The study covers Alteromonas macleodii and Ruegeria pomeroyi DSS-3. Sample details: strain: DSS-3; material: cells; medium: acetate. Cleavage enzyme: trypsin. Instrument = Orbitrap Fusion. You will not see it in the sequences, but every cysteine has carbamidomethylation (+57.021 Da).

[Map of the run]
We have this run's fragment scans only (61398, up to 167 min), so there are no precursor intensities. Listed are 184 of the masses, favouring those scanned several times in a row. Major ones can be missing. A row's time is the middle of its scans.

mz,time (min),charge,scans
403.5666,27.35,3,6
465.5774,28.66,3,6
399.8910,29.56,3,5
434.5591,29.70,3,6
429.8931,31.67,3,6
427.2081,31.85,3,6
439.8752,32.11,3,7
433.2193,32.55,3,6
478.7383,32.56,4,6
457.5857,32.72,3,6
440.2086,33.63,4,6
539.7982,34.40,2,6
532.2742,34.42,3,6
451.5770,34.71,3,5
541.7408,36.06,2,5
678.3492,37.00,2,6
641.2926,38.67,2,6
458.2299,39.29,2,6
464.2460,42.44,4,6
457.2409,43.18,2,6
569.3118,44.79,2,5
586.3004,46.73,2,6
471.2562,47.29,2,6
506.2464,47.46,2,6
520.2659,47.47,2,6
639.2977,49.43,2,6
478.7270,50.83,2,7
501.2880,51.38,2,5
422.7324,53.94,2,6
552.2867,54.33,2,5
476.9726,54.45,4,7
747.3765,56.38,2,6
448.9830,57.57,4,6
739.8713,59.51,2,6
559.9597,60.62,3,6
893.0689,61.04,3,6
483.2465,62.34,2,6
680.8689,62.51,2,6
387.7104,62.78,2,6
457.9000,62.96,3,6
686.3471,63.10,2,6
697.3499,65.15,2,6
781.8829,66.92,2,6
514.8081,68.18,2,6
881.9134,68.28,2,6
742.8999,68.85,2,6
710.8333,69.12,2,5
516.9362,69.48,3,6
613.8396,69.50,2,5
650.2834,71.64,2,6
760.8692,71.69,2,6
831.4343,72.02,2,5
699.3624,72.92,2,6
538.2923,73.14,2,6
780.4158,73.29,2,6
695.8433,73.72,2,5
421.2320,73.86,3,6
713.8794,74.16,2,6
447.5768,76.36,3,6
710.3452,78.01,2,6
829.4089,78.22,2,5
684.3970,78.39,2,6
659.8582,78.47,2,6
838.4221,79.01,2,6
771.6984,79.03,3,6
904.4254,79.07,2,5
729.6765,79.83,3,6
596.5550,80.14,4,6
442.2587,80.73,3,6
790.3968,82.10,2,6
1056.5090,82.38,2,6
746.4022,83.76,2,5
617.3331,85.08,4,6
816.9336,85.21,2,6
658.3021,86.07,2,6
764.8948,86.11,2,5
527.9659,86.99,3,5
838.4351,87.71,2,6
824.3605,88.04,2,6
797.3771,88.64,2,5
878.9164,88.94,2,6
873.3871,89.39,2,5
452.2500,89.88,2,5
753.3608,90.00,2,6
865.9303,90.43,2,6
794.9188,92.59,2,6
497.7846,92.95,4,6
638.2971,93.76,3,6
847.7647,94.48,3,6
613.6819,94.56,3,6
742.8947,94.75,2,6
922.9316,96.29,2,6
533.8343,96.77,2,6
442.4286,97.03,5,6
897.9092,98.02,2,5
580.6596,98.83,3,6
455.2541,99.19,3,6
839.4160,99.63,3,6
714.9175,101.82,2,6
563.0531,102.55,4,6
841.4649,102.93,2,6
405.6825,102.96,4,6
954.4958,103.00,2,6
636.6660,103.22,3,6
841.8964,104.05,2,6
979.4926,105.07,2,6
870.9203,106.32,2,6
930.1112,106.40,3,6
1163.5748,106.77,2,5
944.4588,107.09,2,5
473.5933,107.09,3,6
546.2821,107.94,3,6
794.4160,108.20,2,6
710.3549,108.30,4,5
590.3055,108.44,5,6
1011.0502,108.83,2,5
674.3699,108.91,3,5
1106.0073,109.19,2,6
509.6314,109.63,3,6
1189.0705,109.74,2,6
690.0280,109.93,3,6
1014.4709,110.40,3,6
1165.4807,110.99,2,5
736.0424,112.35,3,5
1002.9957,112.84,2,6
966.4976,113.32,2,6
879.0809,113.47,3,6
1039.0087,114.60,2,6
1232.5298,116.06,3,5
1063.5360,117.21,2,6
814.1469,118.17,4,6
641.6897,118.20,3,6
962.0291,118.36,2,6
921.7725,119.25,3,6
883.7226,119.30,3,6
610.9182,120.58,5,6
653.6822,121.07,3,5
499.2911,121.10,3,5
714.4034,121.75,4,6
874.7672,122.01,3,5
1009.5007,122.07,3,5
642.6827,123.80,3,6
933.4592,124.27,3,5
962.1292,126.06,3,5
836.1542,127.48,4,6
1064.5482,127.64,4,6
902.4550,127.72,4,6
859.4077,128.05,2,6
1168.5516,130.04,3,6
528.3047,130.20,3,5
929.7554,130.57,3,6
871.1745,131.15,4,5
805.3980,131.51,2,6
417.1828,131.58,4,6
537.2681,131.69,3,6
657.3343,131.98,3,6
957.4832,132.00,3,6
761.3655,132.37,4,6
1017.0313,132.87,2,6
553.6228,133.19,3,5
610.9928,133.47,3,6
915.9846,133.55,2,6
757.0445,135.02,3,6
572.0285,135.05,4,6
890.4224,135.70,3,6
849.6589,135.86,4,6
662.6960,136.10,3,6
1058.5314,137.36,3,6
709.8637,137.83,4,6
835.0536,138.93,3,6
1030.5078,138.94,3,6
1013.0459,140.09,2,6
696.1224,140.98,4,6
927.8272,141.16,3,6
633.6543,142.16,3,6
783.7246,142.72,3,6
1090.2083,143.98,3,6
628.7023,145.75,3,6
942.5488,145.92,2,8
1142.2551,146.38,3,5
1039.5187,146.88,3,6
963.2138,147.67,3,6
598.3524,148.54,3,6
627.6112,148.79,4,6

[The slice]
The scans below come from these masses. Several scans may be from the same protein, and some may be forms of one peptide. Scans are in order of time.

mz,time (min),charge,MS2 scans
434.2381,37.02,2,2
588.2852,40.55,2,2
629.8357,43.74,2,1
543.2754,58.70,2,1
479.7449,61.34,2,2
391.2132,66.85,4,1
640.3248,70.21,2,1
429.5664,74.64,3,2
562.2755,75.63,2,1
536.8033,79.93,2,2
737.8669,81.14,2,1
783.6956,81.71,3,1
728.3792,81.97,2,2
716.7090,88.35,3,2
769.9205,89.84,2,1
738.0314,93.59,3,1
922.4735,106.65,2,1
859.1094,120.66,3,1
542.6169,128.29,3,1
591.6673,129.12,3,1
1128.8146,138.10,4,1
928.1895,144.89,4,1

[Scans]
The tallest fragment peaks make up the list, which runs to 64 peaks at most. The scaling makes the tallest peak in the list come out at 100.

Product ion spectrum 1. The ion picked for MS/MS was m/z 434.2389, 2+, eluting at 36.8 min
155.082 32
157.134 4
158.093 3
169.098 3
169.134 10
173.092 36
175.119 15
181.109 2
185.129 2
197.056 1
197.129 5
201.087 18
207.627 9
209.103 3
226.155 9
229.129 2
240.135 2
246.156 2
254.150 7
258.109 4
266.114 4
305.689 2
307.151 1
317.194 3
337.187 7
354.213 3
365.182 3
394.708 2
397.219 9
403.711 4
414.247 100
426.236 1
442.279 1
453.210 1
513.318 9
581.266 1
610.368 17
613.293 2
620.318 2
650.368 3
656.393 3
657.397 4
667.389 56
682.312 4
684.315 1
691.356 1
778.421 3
Assigned peaks: {"int GP": 155.082, "y1-NH3": 158.093, "int PA": 169.098, "int PV-CO": 169.134, "a2": 173.092, "y1": 175.119, "int PV": 197.129, "b2": 201.087, "y4 2+": 207.627, "y2-NH3": 229.129, "int PAA": 240.135, "y2": 246.156, "int GPV": 254.150, "b3": 258.109, "y6 2+": 305.689, "y3": 317.194, "y4-NH3": 397.219, "y4": 414.247, "y5": 513.318, "y6": 610.368, "y7-NH3": 650.368, "y7": 667.389, "y8-H2O": 778.421}
Peptide matches:
1. AEGPVPAAR (99%)
Protein: Aspartate racemase (SPOA0062, Q5LLG5)

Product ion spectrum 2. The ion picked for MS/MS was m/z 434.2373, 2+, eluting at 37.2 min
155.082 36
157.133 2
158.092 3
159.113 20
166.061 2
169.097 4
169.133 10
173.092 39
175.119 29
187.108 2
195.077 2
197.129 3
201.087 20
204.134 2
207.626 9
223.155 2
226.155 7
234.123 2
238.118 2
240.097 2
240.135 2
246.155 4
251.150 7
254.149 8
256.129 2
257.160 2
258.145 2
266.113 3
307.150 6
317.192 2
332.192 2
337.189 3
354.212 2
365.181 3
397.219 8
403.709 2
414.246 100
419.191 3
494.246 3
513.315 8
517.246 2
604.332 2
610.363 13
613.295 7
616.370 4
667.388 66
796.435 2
The same precursor as scan 1 and at about the same time. The peaks in common include that scan's y1, y2, y3, y4, y4 2+, y5, y6 and y7.
Assigned peaks: {"int GP": 155.082, "y1-NH3": 158.092, "int PA": 169.097, "int PV-CO": 169.133, "a2": 173.092, "y1": 175.119, "int PV": 197.129, "b2": 201.087, "y4 2+": 207.626, "b3-H2O": 240.097, "int PAA": 240.135, "y2": 246.155, "int GPV": 254.149, "y5 2+": 257.160, "y3": 317.192, "y4-NH3": 397.219, "y4": 414.246, "y5": 513.315, "y6": 610.363, "y7": 667.388, "y8": 796.435}
Peptide matches:
1. AEGPVPAAR (99%)
Protein: Aspartate racemase (SPOA0062, Q5LLG5)

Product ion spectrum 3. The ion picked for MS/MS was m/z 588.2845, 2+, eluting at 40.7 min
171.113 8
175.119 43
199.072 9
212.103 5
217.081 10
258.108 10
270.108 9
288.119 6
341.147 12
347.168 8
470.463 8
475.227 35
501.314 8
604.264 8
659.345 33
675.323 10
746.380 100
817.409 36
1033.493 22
Assigned peaks: {"y1": 175.119, "int DT-H2O": 199.072, "int DT": 217.081, "b3": 258.108, "int ADT-H2O": 270.108, "int ADT": 288.119, "b4-H2O": 341.147, "y3": 347.168, "y4": 475.227, "y6": 659.345, "y7": 746.380, "y10": 1033.493}
Peptide matches:
1. AADTASAIQGDR (99%)
Protein: Phosphoglycerate mutase family protein (SPO0404, Q5LWD8)

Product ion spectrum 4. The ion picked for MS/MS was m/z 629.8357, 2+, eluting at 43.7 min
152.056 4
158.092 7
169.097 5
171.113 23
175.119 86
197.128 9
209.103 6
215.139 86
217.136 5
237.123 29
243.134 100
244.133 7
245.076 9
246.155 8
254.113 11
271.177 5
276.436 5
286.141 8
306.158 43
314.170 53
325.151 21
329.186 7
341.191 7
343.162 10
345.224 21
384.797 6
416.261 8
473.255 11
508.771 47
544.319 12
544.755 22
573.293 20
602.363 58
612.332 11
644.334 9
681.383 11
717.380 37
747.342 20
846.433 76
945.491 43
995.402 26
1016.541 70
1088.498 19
Assigned peaks: {"y1-NH3": 158.092, "y1": 175.119, "a2": 215.139, "b2": 243.134, "int ED": 245.076, "b3": 314.170, "y3": 345.224, "y8 2+": 473.255, "y9 2+": 508.771, "y10 2+": 573.293, "y5": 602.363, "y6": 717.380, "y7": 846.433, "y8": 945.491, "y9": 1016.541}
Peptide matches:
1. LEAVEDKEAVR (99%)
Protein: COQ9 C-terminal domain-containing protein (SPO0230, Q5LX28)
Apparently also in the isolation window: AVDEYHQQLR (2+), giving b2 171.113, b3 286.141, y3 416.261, y4 544.319, y5 681.383

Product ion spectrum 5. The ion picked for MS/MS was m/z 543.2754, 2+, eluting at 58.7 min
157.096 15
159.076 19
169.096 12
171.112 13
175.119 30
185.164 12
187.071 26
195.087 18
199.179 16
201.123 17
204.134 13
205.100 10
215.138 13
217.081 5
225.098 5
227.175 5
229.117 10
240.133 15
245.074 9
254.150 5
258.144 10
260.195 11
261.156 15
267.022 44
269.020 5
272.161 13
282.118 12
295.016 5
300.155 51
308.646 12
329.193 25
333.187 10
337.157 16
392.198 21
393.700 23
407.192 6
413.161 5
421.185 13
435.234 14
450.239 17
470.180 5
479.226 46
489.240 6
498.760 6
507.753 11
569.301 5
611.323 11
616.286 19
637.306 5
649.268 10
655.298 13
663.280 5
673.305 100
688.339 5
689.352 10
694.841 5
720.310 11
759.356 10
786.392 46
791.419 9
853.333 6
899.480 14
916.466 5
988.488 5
Assigned peaks: {"a2": 159.076, "int LG": 171.112, "b2": 187.071, "int GH": 195.087, "int LL-CO": 199.179, "int DL-CO": 201.123, "y2": 204.134, "int HS": 225.098, "int LL": 227.175, "int DL": 229.117, "y3": 261.156, "a3": 272.161, "int GHS": 282.118, "b3": 300.155, "y6 2+": 308.646, "y7 2+": 337.157, "y4": 392.198, "y8 2+": 393.700, "int GHSM": 413.161, "y9 2+": 450.239, "y5": 479.226, "y10 2+": 507.753, "y6": 616.286, "y7-H2O": 655.298, "y7": 673.305, "y8": 786.392, "y9": 899.480}
Peptide matches:
1. ADLLGHSMGGK (99%)
Protein: Hydrolase, alpha/beta fold family (SPO2943, Q5LPA5)

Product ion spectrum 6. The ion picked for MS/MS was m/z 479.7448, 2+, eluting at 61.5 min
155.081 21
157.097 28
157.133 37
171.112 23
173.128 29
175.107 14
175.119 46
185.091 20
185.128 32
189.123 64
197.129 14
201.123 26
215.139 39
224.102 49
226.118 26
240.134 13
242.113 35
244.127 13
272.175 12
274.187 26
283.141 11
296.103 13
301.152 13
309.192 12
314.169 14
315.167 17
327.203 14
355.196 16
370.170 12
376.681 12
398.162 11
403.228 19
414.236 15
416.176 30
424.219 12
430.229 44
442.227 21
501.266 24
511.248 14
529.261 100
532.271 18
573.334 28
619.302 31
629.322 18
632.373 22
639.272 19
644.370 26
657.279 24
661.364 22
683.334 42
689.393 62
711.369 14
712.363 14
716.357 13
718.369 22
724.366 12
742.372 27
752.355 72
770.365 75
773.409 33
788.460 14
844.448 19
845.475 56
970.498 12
Assigned peaks: {"y2-H2O": 171.112, "y2": 189.123, "int PGS-H2O": 224.102, "b2-H2O": 226.118, "int PGS": 242.113, "b2": 244.127, "b3-H2O": 283.141, "b3": 301.152, "y4-H2O": 315.167, "int LPGS": 355.196, "b8-H2O 2+": 376.681, "b4-H2O": 398.162, "int KGDL": 414.236, "b4": 416.176, "y5": 430.229, "b9 2+": 442.227, "a5": 501.266, "b5-H2O": 511.248, "b5": 529.261, "b7": 683.334, "a8": 742.372, "b8-H2O": 752.355, "b8": 770.365}
Peptide matches:
1. DKGDLPGSLG (99%)
Protein: COQ9 C-terminal domain-containing protein (SPO0230, Q5LX28)
Apparently also in the isolation window: LAEAGIEVR (2+), giving y1 175.119, b2 185.128, y2 274.187, b3 314.169, y3 403.228, y5 573.334, y6 644.370, y7 773.409, y8 844.448

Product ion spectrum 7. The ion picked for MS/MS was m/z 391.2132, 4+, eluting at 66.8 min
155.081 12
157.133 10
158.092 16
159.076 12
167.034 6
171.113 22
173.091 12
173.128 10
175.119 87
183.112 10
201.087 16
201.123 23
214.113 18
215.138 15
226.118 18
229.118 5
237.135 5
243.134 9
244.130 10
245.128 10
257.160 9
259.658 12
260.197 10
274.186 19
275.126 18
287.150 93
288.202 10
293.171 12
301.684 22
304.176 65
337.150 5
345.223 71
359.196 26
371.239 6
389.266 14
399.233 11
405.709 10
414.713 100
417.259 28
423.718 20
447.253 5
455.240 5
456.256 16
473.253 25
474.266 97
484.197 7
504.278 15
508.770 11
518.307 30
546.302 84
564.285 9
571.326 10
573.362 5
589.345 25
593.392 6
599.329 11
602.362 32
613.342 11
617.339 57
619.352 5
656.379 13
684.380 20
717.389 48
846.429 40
Against scan 4, this peptide measures about 303.17 Da heavier. The peaks in common include that scan's y1, y3, y5, y6, y7, y8 2+ and y9 2+. Shifted by that mass: scan 4's b2 to 546.302 (b4 here), b3 to 617.339 (b5 here).
Assigned peaks: {"y1-NH3": 158.092, "int AV": 171.113, "int EA-CO": 173.091, "y1": 175.119, "int EA": 201.087, "int VE-CO": 201.123, "int LE-CO": 215.138, "int VE": 229.118, "int LE": 243.134, "int DK": 244.130, "y2-NH3": 257.160, "y2": 274.186, "b2-NH3": 287.150, "y5-NH3 2+": 293.171, "y5 2+": 301.684, "b2": 304.176, "y3": 345.223, "y6 2+": 359.196, "a3": 389.266, "int RLE": 399.233, "b7-NH3 2+": 414.713, "b3": 417.259, "y7 2+": 423.718, "y4-H2O": 456.256, "y8 2+": 473.253, "y4": 474.266, "y9 2+": 508.770, "a4": 518.307, "b4": 546.302, "y10-H2O 2+": 564.285, "a5": 589.345, "b5-H2O": 599.329, "y5": 602.362, "b5": 617.339, "y6": 717.389, "y7": 846.429}
Peptide matches:
1. FRLEAVEDKEAVR (99%)
Protein: COQ9 C-terminal domain-containing protein (SPO0230, Q5LX28)

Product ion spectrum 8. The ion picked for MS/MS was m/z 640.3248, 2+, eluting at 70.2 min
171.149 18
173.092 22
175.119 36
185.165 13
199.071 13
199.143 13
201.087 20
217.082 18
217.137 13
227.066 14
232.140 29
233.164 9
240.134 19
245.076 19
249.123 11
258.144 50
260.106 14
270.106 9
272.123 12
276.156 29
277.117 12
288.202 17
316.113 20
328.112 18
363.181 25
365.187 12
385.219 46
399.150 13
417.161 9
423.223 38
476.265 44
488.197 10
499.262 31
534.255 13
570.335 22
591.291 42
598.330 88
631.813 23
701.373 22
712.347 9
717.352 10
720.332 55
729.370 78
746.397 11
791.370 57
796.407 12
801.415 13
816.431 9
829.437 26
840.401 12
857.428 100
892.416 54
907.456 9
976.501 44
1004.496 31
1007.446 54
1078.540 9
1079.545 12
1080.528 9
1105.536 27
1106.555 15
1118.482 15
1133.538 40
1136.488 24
Assigned peaks: {"y2-H2O": 258.144, "y2": 276.156, "b6 2+": 365.187, "b3": 385.219, "y3": 423.223, "b4": 499.262, "y4-NH3": 534.255, "a5": 570.335, "b5": 598.330, "parent-NH3 2+": 631.813, "a6": 701.373, "b6-NH3": 712.347, "b6": 729.370, "a7": 829.437, "b7-NH3": 840.401, "b7": 857.428, "a8": 976.501, "b8": 1004.496, "y9-H2O": 1105.536, "b9": 1133.538}
Peptide matches:
1. RIDNVMQFEK (99%)
Protein: COQ9 C-terminal domain-containing protein (SPO0230, Q5LX28)

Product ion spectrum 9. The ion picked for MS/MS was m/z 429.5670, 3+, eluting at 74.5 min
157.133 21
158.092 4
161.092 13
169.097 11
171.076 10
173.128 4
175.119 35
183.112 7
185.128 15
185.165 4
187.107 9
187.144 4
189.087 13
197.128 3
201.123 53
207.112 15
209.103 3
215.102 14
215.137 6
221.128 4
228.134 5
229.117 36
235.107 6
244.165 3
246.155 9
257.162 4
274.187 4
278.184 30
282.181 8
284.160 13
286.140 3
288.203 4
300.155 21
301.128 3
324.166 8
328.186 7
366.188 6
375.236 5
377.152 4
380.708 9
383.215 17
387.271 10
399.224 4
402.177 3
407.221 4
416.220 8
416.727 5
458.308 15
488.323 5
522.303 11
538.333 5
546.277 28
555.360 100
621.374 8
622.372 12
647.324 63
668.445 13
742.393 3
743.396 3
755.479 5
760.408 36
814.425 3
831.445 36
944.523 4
Assigned peaks: {"y1-NH3": 158.092, "y1": 175.119, "b3": 228.134, "y2": 246.155, "int AVD": 286.140, "int DLA": 300.155, "y5 2+": 324.166, "int VDL": 328.186, "y3-NH3": 366.188, "y6 2+": 380.708, "y3": 383.215, "int TYH": 402.177, "y7-H2O 2+": 407.221, "y4": 546.277, "y5": 647.324, "y6-H2O": 742.393, "y6": 760.408, "y7-NH3": 814.425, "y7": 831.445, "y8": 944.523}
Peptide matches:
1. GAVDLALTYHAR (99%)
Protein: COQ9 C-terminal domain-containing protein (SPO0230, Q5LX28)
Apparently also in the isolation window: TSLPALVR (2+), giving b2 189.087, y2 274.187, y3 387.271, b4 399.224, y4 458.308, y5 555.360, y6 668.445, y7 755.479

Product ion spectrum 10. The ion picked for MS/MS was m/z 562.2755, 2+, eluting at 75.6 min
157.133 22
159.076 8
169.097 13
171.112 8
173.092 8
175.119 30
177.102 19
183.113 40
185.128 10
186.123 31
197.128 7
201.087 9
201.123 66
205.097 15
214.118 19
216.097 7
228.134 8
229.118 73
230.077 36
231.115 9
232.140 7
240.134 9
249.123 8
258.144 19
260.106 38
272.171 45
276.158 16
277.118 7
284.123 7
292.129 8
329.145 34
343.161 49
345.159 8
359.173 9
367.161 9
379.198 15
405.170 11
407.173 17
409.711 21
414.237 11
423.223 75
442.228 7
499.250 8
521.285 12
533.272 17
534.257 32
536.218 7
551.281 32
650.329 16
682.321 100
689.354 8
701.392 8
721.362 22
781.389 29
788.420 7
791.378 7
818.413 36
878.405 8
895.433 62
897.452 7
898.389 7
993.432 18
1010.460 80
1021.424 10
Compared with scan 8, this peptide measures about 156.10 Da lighter. Recurring here: scan 8's y2 and y3. Shifted by that mass: scan 8's b3 to 229.118 (b2 here), b4 to 343.161 (b3 here), b5 to 442.228 (b4 here).
Assigned peaks: {"int NV-CO": 186.123, "a2": 201.123, "int NV": 214.118, "b2": 229.118, "int DN": 230.077, "int VM": 231.115, "int FE-CO": 249.123, "y2-H2O": 258.144, "int MQ": 260.106, "y2": 276.158, "int FE": 277.118, "int DNV": 329.145, "b3": 343.161, "int NVM": 345.159, "int VMQ": 359.173, "int MQF": 407.173, "a4": 414.237, "y3": 423.223, "b4": 442.228, "y4-H2O": 533.272, "y4-NH3": 534.257, "int MQFE": 536.218, "y4": 551.281, "y5": 682.321, "y6": 781.389, "y7-NH3": 878.405, "y7": 895.433, "y8-NH3": 993.432, "y8": 1010.460}
Peptide matches:
1. IDNVMQFEK (99%)
Protein: COQ9 C-terminal domain-containing protein (SPO0230, Q5LX28)

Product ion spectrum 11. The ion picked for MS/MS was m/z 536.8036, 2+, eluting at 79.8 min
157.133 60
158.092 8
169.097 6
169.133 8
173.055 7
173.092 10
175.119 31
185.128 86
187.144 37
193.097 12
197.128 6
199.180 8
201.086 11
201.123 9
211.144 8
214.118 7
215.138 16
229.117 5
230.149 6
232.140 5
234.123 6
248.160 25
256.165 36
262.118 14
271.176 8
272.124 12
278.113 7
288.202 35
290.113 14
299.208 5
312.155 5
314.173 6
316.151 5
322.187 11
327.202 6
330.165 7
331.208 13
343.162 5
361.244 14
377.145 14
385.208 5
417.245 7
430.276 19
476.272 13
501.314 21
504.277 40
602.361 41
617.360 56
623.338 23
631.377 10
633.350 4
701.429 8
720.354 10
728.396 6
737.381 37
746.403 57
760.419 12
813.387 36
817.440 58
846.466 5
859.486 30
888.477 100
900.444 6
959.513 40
Assigned peaks: {"a2": 157.133, "y1-NH3": 158.092, "int AE-CO": 173.092, "y1": 175.119, "b2": 185.128, "int AE": 201.086, "int LS": 201.123, "int AAA": 214.118, "b3": 256.165, "y2-NH3": 271.176, "int AAE": 272.124, "y2": 288.202, "a4": 299.208, "int ELS-H2O": 312.155, "int AEL": 314.173, "b4": 327.202, "int ELS": 330.165, "int AAAE": 343.162, "int AAEL": 385.208, "y3": 417.245, "y4": 504.277, "y5": 617.360, "y6-H2O": 728.396, "y6": 746.403, "y7": 817.440, "y8": 888.477, "y9": 959.513}
Peptide matches:
1. LAAAELSELR (99%)
Protein: COQ9 C-terminal domain-containing protein (SPO0230, Q5LX28)
Apparently also in the isolation window: DGYNFDLTK (2+), giving b2 173.055, y2 248.160, y3 361.244, y4 476.272, y5 623.338, y6 737.381, y7 900.444

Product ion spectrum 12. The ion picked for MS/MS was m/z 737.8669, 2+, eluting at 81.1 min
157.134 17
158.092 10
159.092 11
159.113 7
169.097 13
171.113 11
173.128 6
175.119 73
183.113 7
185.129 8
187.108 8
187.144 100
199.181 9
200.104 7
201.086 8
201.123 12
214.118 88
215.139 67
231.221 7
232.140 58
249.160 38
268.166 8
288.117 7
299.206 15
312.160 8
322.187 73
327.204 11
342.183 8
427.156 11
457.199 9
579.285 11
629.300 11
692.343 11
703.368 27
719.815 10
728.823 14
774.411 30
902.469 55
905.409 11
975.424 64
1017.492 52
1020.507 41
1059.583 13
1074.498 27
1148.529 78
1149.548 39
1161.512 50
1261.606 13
Assigned peaks: {"y1-NH3": 158.092, "y1": 175.119, "int GAA": 200.104, "b3": 214.118, "y2": 232.140, "a4": 299.206, "b4": 327.204, "y7": 703.368, "y8": 774.411, "y10": 902.469, "y11": 1017.492, "y12": 1148.529, "y13": 1261.606}
Peptide matches:
1. AAAIMDGAATIAADGR (99%)
Protein: Biosynthetic peptidoglycan transglycosylase (mtgA, Q3V7J1)

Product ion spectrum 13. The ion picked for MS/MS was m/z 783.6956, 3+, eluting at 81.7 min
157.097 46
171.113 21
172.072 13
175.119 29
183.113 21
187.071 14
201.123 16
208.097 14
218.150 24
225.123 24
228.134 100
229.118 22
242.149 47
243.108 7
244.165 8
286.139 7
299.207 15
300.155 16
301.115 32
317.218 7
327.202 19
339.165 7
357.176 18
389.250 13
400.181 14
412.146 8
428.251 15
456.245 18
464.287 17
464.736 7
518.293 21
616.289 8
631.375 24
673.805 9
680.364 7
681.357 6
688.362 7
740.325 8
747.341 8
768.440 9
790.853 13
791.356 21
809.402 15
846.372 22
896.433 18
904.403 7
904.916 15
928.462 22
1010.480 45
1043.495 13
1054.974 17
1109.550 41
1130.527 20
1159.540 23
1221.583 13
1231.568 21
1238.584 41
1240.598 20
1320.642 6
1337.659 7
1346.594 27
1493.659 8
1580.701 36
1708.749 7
Assigned peaks: {"y1": 175.119, "b2-NH3": 225.123, "b2": 242.149, "int GEV": 286.139, "int NGE": 301.115, "b3-NH3": 339.165, "int EVQ": 357.176, "y3": 389.250, "int NGEV": 400.181, "y7 2+": 464.736, "y4": 518.293, "y10 2+": 616.289, "y5": 631.375, "y11 2+": 673.805, "y12 2+": 747.341, "y6": 768.440, "y13 2+": 790.853, "y13 2+ M+1": 791.356, "y14-NH3 2+": 846.372, "y15 2+": 904.403, "y7": 928.462, "y8": 1043.495, "y9": 1130.527, "y10": 1231.568, "y11": 1346.594, "y12": 1493.659, "y13": 1580.701, "y14": 1708.749}
Peptide matches:
1. LQNGEVQSFDTSDCHLETLR (99%)
Protein: Na/Pi-cotransporter family protein (SPOA0211, Q5LL18)

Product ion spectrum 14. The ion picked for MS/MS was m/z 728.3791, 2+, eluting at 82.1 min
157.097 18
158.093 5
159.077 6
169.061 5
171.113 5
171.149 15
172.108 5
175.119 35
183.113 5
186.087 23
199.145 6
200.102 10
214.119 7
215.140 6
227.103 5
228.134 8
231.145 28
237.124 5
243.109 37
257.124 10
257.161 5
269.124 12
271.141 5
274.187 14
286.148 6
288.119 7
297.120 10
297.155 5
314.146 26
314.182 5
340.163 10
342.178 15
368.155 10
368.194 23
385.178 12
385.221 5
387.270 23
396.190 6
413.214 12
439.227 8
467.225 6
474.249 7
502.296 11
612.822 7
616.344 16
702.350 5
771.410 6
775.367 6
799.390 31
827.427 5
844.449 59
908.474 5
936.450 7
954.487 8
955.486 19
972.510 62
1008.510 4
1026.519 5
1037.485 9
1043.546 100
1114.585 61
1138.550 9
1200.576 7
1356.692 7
Assigned peaks: {"b2": 157.097, "y1-NH3": 158.093, "int QA-CO": 172.108, "y1": 175.119, "int GQ": 186.087, "int QA": 200.102, "b3": 214.119, "int LN": 228.134, "int GGQ": 243.109, "int GQA": 257.124, "y2-NH3": 257.161, "int QAA": 271.141, "y2": 274.187, "int GGQA": 314.146, "a4": 314.182, "b4": 342.178, "a5": 385.221, "y3": 387.270, "b5-NH3": 396.190, "b5": 413.214, "b6-NH3": 467.225, "y4": 502.296, "y11-H2O 2+": 612.822, "y5": 616.344, "y7-NH3": 827.427, "y7": 844.449, "b10-H2O": 936.450, "y8-NH3": 955.486, "y8": 972.510, "y9-NH3": 1026.519, "y9": 1043.546, "y10": 1114.585, "y13": 1356.692}
Peptide matches:
1. VGGQAAQDLNDIVR (99%)
Protein: Component of SufBCD complex (SPO2075, Q5LRQ0)

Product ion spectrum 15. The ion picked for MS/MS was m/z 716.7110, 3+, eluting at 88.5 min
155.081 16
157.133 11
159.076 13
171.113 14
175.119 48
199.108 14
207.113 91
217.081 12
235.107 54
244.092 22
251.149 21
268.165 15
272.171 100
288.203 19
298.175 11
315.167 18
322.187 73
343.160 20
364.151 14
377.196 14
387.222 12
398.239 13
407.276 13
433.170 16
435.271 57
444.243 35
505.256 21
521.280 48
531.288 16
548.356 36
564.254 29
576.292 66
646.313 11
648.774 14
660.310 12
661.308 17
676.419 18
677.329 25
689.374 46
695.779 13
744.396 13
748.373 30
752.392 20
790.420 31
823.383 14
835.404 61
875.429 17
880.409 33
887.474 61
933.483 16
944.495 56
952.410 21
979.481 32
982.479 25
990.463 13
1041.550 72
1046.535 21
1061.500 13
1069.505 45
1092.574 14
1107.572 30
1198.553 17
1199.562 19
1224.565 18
Assigned peaks: {"a2": 157.133, "y1": 175.119, "b3": 322.187, "y3": 377.196, "a4": 407.276, "b4": 435.271, "y8 2+": 444.243, "y4": 505.256, "y10 2+": 521.280, "b5": 548.356, "y5": 576.292, "b6": 676.419, "y6": 689.374, "y7": 790.420, "y8": 887.474, "y9": 944.495, "y10": 1041.550, "b11": 1107.572}
Peptide matches:
1. IAHLIQGTGTDPGPTLAQMAR (99%)
Protein: Aspartate racemase (SPOA0062, Q5LLG5)
Apparently also in the isolation window: SFESFSALCQTR (2+), giving b2 235.107, b3 364.151, y4 564.254, y6 748.373, y7 835.404, y8 982.479, y9 1069.505, y10 1198.553

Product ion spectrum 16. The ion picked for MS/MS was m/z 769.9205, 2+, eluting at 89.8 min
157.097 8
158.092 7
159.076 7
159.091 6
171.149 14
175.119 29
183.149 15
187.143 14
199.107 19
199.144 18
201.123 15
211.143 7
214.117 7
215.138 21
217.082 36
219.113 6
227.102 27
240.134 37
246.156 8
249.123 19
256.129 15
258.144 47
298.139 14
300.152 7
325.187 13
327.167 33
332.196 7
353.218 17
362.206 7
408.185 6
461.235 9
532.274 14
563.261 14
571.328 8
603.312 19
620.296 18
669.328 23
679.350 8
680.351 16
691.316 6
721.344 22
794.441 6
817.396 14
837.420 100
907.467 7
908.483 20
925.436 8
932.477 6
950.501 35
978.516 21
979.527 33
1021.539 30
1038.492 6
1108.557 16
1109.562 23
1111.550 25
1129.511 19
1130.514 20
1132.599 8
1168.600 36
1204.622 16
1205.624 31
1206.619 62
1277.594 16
Assigned peaks: {"b2": 157.097, "y2-NH3": 201.123, "b3-H2O": 240.134, "b3": 258.144, "int LFA": 332.196, "b4-H2O": 353.218, "int TLF": 362.206, "y5": 461.235, "y6": 532.274, "b6-H2O": 571.328, "y7": 669.328, "y9": 837.420, "y10": 950.501, "y11": 1021.539, "y12": 1168.600}
Peptide matches:
1. GVTLFALPAHAGEGAK (99%)
Protein: COQ9 C-terminal domain-containing protein (SPO0230, Q5LX28)

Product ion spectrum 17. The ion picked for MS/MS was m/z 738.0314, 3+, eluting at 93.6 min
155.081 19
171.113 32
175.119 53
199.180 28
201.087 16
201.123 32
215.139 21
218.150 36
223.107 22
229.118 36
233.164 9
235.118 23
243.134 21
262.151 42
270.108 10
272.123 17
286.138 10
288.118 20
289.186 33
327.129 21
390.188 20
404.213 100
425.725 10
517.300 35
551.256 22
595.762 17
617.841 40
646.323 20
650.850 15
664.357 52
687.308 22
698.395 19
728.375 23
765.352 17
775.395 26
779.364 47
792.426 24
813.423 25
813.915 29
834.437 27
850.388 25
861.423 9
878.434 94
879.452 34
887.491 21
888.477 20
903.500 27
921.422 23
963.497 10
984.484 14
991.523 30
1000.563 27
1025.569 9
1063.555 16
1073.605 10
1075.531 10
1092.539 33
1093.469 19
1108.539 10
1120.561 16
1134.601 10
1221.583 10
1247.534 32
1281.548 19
Assigned peaks: none
Peptide matches: none found

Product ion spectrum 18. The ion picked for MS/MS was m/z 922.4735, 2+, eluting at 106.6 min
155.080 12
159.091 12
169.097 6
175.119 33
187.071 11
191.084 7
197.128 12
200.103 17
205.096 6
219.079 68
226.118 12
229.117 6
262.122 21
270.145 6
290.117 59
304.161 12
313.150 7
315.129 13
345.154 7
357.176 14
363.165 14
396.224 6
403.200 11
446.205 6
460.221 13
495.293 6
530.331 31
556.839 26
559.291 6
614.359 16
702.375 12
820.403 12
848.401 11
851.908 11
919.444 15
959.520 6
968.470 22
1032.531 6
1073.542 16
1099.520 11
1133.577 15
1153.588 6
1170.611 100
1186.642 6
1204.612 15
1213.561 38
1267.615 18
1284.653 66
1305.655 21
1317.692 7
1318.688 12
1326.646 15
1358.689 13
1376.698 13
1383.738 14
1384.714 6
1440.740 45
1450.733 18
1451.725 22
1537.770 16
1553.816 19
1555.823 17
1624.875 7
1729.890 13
Assigned peaks: none
Peptide matches: not identified

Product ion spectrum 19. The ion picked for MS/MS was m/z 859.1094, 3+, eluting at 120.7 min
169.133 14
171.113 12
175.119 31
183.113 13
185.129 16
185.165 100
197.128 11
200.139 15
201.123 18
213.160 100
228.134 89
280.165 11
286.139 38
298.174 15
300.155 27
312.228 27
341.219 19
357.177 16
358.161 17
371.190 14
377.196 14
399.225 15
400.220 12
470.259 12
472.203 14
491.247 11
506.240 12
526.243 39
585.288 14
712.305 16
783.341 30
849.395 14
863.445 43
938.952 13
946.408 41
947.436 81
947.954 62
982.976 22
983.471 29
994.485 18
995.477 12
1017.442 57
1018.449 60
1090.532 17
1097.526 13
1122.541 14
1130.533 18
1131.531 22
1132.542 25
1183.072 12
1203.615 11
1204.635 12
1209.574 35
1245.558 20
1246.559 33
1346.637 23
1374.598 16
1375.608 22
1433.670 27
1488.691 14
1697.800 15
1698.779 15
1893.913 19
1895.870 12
Assigned peaks: {"y1": 175.119, "a2": 185.165, "b2": 213.160, "int PVT-H2O": 280.165, "int VAD": 286.139, "int PVT": 298.174, "int ADI": 300.155, "b3": 312.228, "int ADIA": 371.190, "y3": 377.196, "int VADI": 399.225, "y4": 506.240, "y14 2+": 849.395, "y7": 863.445, "y16-NH3 2+": 938.952, "y17 2+": 982.976, "y17 2+ M+1": 983.471, "y8": 994.485, "y9": 1122.541, "y20 2+": 1132.542, "y10": 1209.574, "y11": 1346.637, "y12": 1433.670, "y14": 1697.800, "y16": 1893.913}
Peptide matches:
1. LVVADIAPVTYSHSQMPFIEAMR (99%)
Protein: Hydrolase, alpha/beta fold family (SPO2943, Q5LPA5)

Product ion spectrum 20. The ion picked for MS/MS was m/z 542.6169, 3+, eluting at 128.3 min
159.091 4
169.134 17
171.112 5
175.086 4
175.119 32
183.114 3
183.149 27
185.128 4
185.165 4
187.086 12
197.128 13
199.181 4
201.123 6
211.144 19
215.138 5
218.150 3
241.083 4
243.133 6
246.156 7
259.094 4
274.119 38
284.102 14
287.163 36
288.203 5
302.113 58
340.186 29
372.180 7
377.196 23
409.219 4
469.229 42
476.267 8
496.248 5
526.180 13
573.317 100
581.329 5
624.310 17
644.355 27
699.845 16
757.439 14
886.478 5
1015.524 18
Assigned peaks: {"immonium W": 159.091, "int VP-CO": 169.134, "y1": 175.119, "int PL-CO": 183.149, "int IA": 185.128, "int VP": 197.128, "int PL": 211.144, "int LE-CO": 215.138, "int EE-H2O": 241.083, "int LE": 243.133, "y2": 246.156, "int EE": 259.094, "a2": 274.119, "b2-H2O": 284.102, "y5 2+": 287.163, "b2": 302.113, "int PLE": 340.186, "y3": 377.196, "int PLEE": 469.229, "y4": 476.267, "y5": 573.317, "y6": 644.355, "y7": 757.439, "y8": 886.478, "y9": 1015.524}
Peptide matches:
1. DWVPLEEIAPVMAR (99%)
Protein: Biosynthetic peptidoglycan transglycosylase (mtgA, Q3V7J1)

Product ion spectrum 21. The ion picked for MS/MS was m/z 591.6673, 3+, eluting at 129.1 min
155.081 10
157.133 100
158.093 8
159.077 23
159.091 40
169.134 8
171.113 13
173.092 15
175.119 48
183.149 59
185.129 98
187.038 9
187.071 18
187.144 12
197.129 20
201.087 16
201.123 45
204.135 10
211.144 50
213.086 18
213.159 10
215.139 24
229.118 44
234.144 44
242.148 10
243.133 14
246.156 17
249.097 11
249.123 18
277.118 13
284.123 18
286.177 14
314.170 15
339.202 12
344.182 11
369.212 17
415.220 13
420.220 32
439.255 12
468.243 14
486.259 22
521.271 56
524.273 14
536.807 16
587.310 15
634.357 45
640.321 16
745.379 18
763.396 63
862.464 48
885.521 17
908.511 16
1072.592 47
Assigned peaks: {"int TA-H2O": 155.081, "a2": 157.133, "immonium W": 159.091, "int TA": 173.092, "int PL-CO": 183.149, "b2": 185.129, "int IT-CO": 187.144, "int IT-H2O": 197.129, "int VE-CO": 201.123, "int PL": 211.144, "int LV": 213.159, "int IT": 215.139, "int VE": 229.118, "y2": 234.144, "int LE": 243.133, "a3": 286.177, "b3": 314.170, "int LET": 344.182, "b4": 415.220, "y3": 420.220, "int PLVE": 439.255, "b5-H2O": 468.243, "b5": 486.259, "y4": 521.271, "y9 2+": 536.807, "y5": 634.357, "y6-H2O": 745.379, "y6": 763.396, "y7": 862.464, "y9": 1072.592}
Peptide matches:
1. ALETAITPLVELTWSK with an M+1 precursor (99%)
Protein: Biosynthetic peptidoglycan transglycosylase (mtgA, Q3V7J1)

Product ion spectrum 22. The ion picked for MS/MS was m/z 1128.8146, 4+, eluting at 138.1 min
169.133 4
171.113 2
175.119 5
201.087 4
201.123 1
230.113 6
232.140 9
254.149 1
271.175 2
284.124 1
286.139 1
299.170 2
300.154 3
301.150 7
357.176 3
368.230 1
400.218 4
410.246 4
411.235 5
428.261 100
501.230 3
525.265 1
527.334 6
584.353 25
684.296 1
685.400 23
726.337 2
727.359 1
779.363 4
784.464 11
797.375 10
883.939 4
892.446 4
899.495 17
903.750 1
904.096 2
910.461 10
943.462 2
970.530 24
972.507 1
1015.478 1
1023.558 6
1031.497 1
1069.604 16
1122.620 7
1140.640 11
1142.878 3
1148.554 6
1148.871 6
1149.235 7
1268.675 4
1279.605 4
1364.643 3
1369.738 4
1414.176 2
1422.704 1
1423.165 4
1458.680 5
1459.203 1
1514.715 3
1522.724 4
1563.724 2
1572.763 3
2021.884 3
Assigned peaks: none
Peptide matches: none found

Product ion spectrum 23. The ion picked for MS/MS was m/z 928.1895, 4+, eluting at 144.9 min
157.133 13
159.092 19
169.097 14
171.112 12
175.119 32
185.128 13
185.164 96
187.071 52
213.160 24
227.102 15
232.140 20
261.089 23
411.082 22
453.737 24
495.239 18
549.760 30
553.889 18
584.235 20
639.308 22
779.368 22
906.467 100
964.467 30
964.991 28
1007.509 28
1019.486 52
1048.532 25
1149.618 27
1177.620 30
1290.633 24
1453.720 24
Assigned peaks: none
Peptide matches: unidentified

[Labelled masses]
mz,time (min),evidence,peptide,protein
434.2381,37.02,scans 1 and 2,AEGPVPAAR,Aspartate racemase (Q5LLG5)
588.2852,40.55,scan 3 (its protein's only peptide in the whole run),AADTASAIQGDR,Phosphoglycerate mutase family protein (Q5LWD8) (rests on one peptide)
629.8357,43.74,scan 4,LEAVEDKEAVR,COQ9 C-terminal domain-containing protein (Q5LX28)
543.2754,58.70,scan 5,ADLLGHSMGGK,"Hydrolase, alpha/beta fold family (Q5LPA5)"
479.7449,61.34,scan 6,DKGDLPGSLG,COQ9 C-terminal domain-containing protein (Q5LX28)
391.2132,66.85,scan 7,FRLEAVEDKEAVR,COQ9 C-terminal domain-containing protein (Q5LX28)
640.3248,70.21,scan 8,RIDNVMQFEK,COQ9 C-terminal domain-containing protein (Q5LX28)
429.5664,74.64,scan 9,GAVDLALTYHAR,COQ9 C-terminal domain-containing protein (Q5LX28)
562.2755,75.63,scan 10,IDNVMQFEK,COQ9 C-terminal domain-containing protein (Q5LX28)
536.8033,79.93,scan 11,LAAAELSELR,COQ9 C-terminal domain-containing protein (Q5LX28)
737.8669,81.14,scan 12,AAAIMDGAATIAADGR,mtgA
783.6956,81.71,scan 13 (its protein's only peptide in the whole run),LQNGEVQSFDTSDCHLETLR,Na/Pi-cotransporter family protein (Q5LL18) (rests on one peptide)
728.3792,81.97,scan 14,VGGQAAQDLNDIVR,Component of SufBCD complex (Q5LRQ0)
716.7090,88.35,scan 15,IAHLIQGTGTDPGPTLAQMAR,Aspartate racemase (Q5LLG5)
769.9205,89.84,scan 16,GVTLFALPAHAGEGAK,COQ9 C-terminal domain-containing protein (Q5LX28)
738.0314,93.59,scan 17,unlabelled,-
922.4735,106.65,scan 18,unlabelled,-
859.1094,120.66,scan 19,LVVADIAPVTYSHSQMPFIEAMR,"Hydrolase, alpha/beta fold family (Q5LPA5)"
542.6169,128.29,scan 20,DWVPLEEIAPVMAR,mtgA
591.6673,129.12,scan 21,ALETAITPLVELTWSK with an M+1 precursor,mtgA
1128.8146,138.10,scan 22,unlabelled,-
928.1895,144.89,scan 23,unlabelled,-

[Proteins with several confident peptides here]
- Scans 1, 2 and 15: 2 peptides of Aspartate racemase (SPOA0062, Q5LLG5). These scans cover residues 51-71 and 167-175 of its 232 residues.
- Scans 4, 6, 7, 8, 9, 10, 11 and 16: 8 peptides of COQ9 C-terminal domain-containing protein (SPO0230, Q5LX28). These scans cover residues 51-62, 71-80, 91-103, 105-120, 178-187 and 217-226 of its 226 residues.
- Scans 5 and 19: 2 peptides of Hydrolase, alpha/beta fold family (SPO2943, Q5LPA5). These scans cover residues 79-89 and 105-127 of its 252 residues.
- Scans 12, 20 and 21: 3 peptides of Biosynthetic peptidoglycan transglycosylase (mtgA, Q3V7J1). These scans cover residues 72-85, 141-156 and 222-237 of its 242 residues.